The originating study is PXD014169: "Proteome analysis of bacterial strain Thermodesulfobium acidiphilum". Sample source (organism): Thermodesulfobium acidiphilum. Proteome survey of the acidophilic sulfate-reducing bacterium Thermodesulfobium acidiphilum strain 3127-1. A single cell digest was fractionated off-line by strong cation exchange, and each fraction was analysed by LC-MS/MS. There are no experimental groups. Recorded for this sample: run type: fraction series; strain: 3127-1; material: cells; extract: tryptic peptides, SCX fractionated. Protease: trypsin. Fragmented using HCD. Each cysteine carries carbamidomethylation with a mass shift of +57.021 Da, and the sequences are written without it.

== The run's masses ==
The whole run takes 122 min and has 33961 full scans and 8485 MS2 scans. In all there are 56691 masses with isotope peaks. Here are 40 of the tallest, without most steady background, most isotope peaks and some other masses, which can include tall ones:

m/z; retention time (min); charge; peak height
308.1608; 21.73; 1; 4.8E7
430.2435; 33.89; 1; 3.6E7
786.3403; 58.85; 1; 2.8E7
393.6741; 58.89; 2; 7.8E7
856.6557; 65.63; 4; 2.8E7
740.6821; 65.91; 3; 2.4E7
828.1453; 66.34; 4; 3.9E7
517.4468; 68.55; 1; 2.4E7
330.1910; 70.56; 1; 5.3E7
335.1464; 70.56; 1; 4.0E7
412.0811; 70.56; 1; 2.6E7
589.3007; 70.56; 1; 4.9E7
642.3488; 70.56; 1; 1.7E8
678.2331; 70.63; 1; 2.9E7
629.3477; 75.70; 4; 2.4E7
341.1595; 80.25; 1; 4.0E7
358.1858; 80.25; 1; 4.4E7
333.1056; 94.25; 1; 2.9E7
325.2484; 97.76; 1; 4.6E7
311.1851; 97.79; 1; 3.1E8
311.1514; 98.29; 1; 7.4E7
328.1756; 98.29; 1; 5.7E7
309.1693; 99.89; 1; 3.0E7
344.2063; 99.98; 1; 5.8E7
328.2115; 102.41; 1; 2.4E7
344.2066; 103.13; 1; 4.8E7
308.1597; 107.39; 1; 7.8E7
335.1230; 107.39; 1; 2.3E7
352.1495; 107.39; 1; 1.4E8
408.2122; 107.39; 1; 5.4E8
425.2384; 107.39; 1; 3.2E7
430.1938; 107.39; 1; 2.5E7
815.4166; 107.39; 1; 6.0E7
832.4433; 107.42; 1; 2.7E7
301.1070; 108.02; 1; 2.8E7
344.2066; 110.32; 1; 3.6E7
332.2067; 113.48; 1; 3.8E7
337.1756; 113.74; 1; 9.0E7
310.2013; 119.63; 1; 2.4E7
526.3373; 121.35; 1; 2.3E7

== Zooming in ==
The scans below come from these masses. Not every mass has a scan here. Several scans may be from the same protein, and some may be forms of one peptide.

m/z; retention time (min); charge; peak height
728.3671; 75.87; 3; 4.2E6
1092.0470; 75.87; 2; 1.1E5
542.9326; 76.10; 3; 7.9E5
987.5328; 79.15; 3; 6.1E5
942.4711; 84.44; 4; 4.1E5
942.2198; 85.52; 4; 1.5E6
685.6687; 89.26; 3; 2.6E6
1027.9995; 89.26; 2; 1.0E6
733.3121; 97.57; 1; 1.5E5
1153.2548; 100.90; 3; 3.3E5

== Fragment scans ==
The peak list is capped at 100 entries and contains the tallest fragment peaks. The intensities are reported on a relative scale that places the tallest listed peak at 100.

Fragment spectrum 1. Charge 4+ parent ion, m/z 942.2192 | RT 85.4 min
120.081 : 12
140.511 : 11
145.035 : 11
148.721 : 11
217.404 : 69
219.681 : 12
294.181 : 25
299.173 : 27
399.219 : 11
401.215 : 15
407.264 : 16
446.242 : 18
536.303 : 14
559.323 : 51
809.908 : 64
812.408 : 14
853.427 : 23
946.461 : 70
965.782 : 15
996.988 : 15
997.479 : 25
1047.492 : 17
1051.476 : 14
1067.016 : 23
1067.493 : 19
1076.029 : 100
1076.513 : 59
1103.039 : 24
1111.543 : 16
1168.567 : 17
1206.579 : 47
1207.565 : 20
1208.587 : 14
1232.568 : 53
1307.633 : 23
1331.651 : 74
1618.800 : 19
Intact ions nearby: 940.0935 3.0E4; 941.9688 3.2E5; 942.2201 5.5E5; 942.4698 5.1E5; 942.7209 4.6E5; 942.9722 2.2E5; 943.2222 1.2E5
Sequences that fit:
#1 LANFLLEN[+0.9840]GSDGVVLAGTTGESPTLTHQEEFELFK as its M+1 isotope | highly likely, 90%
Source protein: 4-hydroxy-tetrahydrodipicolinate synthase (dapA, A0A2R4VZM0)
Marked peaks: y19++ at 1076.029, b13 at 1331.651, y16++ at 946.461, y13++ at 809.908, b12 at 1232.568, b5 at 559.323, y9 at 1206.579, b3 at 299.173, y2 at 294.181, y20-NH3++ at 1103.039, y19-H2O++ at 1067.016, y14++ at 853.427, y10 at 1307.633, y13 at 1618.800, y19-NH3++ at 1067.493, b4 at 446.242, y18++ at 1047.492, y20++ at 1111.543, y3 at 407.264, y17++ at 996.988, y22-H2O++ at 1208.587, y6 at 812.408, y4 at 536.303, imm F at 120.081

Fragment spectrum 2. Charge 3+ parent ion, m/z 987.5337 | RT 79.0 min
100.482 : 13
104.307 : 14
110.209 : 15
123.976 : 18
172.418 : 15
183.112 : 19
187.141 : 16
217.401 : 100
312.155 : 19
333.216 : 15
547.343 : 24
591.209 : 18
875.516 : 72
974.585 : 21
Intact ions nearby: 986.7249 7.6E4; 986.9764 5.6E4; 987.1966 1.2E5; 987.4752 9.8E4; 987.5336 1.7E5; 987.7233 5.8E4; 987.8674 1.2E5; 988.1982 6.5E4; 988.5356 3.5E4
Sequences that fit:
#1 LSEIDNIVALKDATGSTEQVSQILTSVK as its M+1 isotope | about even, 60%
#2 anything else | about even, 40%
Source protein: 4-hydroxy-tetrahydrodipicolinate synthase (dapA, A0A2R4VZM0), if the peptide is right
Marked peaks: y8 at 875.516, y5 at 547.343, y9 at 974.585, b3-H2O at 312.155, b2-H2O at 183.112, y3 at 333.216

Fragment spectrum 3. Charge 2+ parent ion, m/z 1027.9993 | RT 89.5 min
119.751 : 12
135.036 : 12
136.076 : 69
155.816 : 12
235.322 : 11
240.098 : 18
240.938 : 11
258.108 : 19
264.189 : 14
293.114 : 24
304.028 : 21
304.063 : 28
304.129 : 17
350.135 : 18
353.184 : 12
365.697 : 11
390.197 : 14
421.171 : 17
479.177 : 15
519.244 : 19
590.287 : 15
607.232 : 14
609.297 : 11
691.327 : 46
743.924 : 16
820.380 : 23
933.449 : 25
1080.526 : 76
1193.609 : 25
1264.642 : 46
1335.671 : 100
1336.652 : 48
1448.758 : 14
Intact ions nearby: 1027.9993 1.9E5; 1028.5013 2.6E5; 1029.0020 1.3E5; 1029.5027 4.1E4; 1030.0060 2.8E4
Sequences that fit:
#1 EGYEQIAAIFLETAENEK | almost certain, 99%
Source protein: Rubrerythrin (TDSAC_0428, A0A2R4VZC8)
Marked peaks: y12 at 1335.671, y9 at 1080.526, imm Y at 136.076, y11 at 1264.642, y6 at 691.327, y10 at 1193.609, y8 at 933.449, internal YE at 293.114, y7 at 820.380, y4 at 519.244, internal EQ at 258.108, b3 at 350.135, internal EQ-H2O at 240.098, internal YEQ at 421.171, b4 at 479.177, y5 at 590.287, b5 at 607.232, y3 at 390.197, y13 at 1448.758

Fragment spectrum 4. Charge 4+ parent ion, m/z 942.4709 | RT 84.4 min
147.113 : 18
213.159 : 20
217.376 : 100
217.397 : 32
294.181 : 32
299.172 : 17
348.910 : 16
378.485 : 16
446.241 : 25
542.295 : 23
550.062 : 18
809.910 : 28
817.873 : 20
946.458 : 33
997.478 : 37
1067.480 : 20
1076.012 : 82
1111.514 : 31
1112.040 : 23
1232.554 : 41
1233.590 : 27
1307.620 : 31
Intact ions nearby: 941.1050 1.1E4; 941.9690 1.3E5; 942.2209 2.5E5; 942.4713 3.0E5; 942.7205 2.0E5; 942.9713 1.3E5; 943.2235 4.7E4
Sequences that fit:
#1 LANFLLEN[+0.9840]GSDGVVLAGTTGESPTLTHQEEFELFK as its M+2 isotope | highly likely, 90%
Source protein: 4-hydroxy-tetrahydrodipicolinate synthase (dapA, A0A2R4VZM0)
Marked peaks: y19++ at 1076.012, y16++ at 946.458, y2 at 294.181, y10 at 1307.620, y13++ at 809.910, b4 at 446.241, b5-NH3 at 542.295, internal VL at 213.159, y1 at 147.113, b3 at 299.172

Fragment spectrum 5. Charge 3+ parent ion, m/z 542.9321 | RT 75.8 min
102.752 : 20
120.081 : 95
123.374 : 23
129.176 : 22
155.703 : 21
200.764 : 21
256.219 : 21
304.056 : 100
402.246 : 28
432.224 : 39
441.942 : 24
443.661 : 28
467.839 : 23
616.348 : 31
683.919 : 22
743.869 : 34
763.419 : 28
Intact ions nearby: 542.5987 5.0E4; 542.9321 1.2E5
Sequences that fit:
#1 SSDPFESLFALQER as its M+1 isotope | about even, 60%
#2 anything else | about even, 40%
Source protein: HSP20 family protein (TDSAC_0619, A0A2R4VZL1), if the peptide is right
Marked peaks: imm F at 120.081, y3 at 432.224, y5 at 616.348, y6 at 763.419

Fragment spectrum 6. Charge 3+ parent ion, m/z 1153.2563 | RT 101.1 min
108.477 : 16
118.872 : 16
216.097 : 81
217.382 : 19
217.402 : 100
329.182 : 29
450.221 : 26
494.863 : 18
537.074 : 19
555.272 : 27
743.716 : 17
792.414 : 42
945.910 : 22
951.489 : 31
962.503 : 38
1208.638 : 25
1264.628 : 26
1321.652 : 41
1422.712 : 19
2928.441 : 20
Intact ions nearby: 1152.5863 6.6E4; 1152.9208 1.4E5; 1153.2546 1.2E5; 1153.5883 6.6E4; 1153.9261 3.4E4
Sequences that fit:
#1 TNLPEPWIGEDLSEEILVVGGGTSGLSAAIESSK as its M+2 isotope | highly likely, 90%
Source protein: Putative adenylylsulfate reductase-associated electron transfer protein QmoB (TDSAC_1568, A0A2R4W2C7)
Marked peaks: b2 at 216.097, y8 at 792.414, y15 at 1321.652, y10 at 962.503, b8 at 951.489, b3 at 329.182, b5 at 555.272, y4 at 450.221, y14 at 1264.628

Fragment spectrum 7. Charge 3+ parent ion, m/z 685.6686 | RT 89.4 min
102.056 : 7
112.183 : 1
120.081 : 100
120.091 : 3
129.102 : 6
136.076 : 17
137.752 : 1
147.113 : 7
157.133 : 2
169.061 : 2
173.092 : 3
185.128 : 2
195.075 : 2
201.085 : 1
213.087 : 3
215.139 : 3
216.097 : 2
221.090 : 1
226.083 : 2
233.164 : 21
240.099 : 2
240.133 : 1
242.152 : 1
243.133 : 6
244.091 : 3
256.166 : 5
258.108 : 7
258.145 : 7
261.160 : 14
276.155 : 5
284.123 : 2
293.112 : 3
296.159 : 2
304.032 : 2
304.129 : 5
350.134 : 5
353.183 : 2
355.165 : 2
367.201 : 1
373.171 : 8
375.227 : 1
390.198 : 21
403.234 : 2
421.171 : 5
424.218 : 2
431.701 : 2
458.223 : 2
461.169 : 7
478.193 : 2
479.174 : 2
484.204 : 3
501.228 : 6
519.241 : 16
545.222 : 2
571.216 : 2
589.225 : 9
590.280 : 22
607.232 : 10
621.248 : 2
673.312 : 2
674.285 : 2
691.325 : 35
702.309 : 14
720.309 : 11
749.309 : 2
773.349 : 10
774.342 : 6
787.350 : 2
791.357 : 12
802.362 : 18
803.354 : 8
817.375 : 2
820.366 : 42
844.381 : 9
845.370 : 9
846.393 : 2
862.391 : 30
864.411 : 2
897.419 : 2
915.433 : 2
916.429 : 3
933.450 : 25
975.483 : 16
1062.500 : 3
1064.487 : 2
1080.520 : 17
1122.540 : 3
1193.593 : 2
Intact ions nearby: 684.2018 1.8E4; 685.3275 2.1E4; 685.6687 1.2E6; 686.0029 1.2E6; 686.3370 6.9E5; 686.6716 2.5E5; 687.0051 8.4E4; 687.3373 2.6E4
The same neutral mass as scan 3, in a different charge state and at about the same time. Recurring here: scan 3's y3, y4, y5, y6, y7, y8, y9 and y10.
Sequences that fit:
#1 EGYEQIAAIFLETAENEK | almost certain, 99%
Source protein: Rubrerythrin (TDSAC_0428, A0A2R4VZC8)
Marked peaks: imm F at 120.081, y7 at 820.366, y6 at 691.325, b8 at 862.391, y8 at 933.450, y5 at 590.280, internal IF-CO at 233.164, y3 at 390.198, y7-H2O at 802.362, y9 at 1080.520, imm Y at 136.076, y4 at 519.241, b9 at 975.483, internal IF at 261.160, b6-H2O at 702.309, b7 at 791.357, b5 at 607.232, b7-H2O at 773.349, b5-H2O at 589.225, b8-H2O at 844.381, b8-NH3 at 845.370, y3-NH3 at 373.171, y1 at 147.113, b4-H2O at 461.169, a1 at 102.056, y2-H2O at 258.145, internal EQ at 258.108, y4-H2O at 501.228, internal LE at 243.133, y1-H2O at 129.102, b3 at 350.134, internal YEQ at 421.171, y2 at 276.155, internal IAA at 256.166, internal TA at 173.092, y9-H2O at 1062.500, b10 at 1122.540, internal EN at 244.091, internal YE at 293.112, y8-NH3 at 916.429, internal LE-CO at 215.139, y8-H2O at 915.433, b4 at 479.174, internal IA at 185.128, y6-H2O at 673.312, internal EQ-H2O at 240.099, internal IA-CO at 157.133, internal EN-H2O at 226.083, internal AAIF at 403.234, internal GYEQ at 478.193, b2-H2O at 169.061, y8-H2O++ at 458.223, y10 at 1193.593, internal EN-CO at 216.097, internal AE at 201.085, internal GY at 221.090

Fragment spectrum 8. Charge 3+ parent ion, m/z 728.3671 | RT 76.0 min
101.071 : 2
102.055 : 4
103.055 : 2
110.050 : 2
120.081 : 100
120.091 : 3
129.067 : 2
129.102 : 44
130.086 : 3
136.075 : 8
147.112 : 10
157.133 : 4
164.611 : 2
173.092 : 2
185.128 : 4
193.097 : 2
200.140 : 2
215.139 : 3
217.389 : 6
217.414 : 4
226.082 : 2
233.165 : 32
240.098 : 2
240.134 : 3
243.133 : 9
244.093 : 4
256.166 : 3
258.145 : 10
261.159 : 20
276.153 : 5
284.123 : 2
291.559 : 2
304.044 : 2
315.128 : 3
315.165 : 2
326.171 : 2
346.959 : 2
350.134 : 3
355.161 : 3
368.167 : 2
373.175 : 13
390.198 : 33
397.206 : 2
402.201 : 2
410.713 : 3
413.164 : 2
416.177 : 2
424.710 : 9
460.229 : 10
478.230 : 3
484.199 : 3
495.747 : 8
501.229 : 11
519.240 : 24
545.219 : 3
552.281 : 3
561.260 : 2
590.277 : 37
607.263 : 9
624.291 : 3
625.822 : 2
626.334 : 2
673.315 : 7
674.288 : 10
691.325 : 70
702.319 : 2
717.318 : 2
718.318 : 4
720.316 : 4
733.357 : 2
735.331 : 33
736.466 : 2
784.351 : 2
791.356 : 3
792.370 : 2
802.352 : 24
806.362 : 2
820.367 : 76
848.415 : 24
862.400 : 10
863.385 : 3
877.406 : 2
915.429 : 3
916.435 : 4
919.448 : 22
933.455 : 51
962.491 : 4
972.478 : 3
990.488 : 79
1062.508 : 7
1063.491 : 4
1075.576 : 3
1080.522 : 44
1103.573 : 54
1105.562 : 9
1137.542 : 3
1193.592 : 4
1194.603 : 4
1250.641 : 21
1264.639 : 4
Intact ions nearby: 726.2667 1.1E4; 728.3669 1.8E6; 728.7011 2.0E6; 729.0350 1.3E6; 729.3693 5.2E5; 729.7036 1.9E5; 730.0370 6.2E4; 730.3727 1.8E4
Relative to scan 3, this peptide measures about 128.10 Da heavier. Shared peaks include that scan's y4, y5, y6, y7, y8, y9, y10 and y11. Shifted by that mass: scan 3's b3 to 478.230 (b4 here), b4 to 607.263 (b5 here), b5 to 735.331 (b6 here).
Sequences that fit:
#1 KEGYEQIAAIFLETAENEK | almost certain, 99%
Source protein: Rubrerythrin (TDSAC_0428, A0A2R4VZC8)
Marked peaks: imm F at 120.081, b9 at 990.488, y7 at 820.367, y6 at 691.325, b10 at 1103.573, y8 at 933.455, y1-H2O at 129.102, y9 at 1080.522, y5 at 590.277, b6 at 735.331, y3 at 390.198, internal IF-CO at 233.165, y7-H2O at 802.352, y4 at 519.240, b7 at 848.415, b8 at 919.448, b11 at 1250.641, internal IF at 261.159, y3-NH3 at 373.175, y4-H2O at 501.229, b8++ at 460.229, b2 at 258.145, y1 at 147.112, internal LE at 243.133, b7++ at 424.710, b5 at 607.263, b9++ at 495.747, imm Y at 136.075, y6-H2O at 673.315, y9-H2O at 1062.508, y2 at 276.153, internal IA at 185.128, internal IA-CO at 157.133, y9-NH3 at 1063.491, internal EN at 244.093, a9 at 962.491, y10 M+1 at 1194.603, imm E at 102.055, y11 at 1264.639, y10 at 1193.592, y8-NH3 at 916.435, internal AEN at 315.128, b9-H2O at 972.478, y8-H2O at 915.429, y1-NH3 at 130.086, b2-H2O at 240.134, a10 at 1075.576, internal LE-CO at 215.139, internal IAA at 256.166, b4 at 478.230, internal EGY at 350.134, imm Q at 101.071, internal TA at 173.092, b6-H2O at 717.318, internal EN-H2O at 226.082, b6++ at 368.167, internal TAEN at 416.177, b11++ at 625.822, b3 at 315.165

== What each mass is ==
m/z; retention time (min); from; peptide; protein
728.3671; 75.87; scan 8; KEGYEQIAAIFLETAENEK; Rubrerythrin (A0A2R4VZC8)
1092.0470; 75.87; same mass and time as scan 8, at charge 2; KEGYEQIAAIFLETAENEK; Rubrerythrin (A0A2R4VZC8)
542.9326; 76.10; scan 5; SSDPFESLFALQER as its M+1 isotope (uncertain); HSP20 family protein (A0A2R4VZL1), if the peptide is right
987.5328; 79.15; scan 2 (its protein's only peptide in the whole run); LSEIDNIVALKDATGSTEQVSQILTSVK as its M+1 isotope (uncertain); dapA, if the peptide is right (rests on one peptide)
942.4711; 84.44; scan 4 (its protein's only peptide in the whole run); LANFLLEN[+0.9840]GSDGVVLAGTTGESPTLTHQEEFELFK as its M+2 isotope; dapA (rests on one peptide)
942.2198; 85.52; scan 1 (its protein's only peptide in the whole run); LANFLLEN[+0.9840]GSDGVVLAGTTGESPTLTHQEEFELFK as its M+1 isotope; dapA (rests on one peptide)
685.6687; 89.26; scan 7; EGYEQIAAIFLETAENEK; Rubrerythrin (A0A2R4VZC8)
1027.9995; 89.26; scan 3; EGYEQIAAIFLETAENEK; Rubrerythrin (A0A2R4VZC8)
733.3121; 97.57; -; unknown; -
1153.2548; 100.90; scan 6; TNLPEPWIGEDLSEEILVVGGGTSGLSAAIESSK as its M+2 isotope; Putative adenylylsulfate reductase-associated electron transfer protein QmoB (A0A2R4W2C7)

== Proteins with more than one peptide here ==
- Scans 3, 7 and 8: 2 peptides of Rubrerythrin (TDSAC_0428, A0A2R4VZC8). These scans cover residues 35-53 of its 190 residues.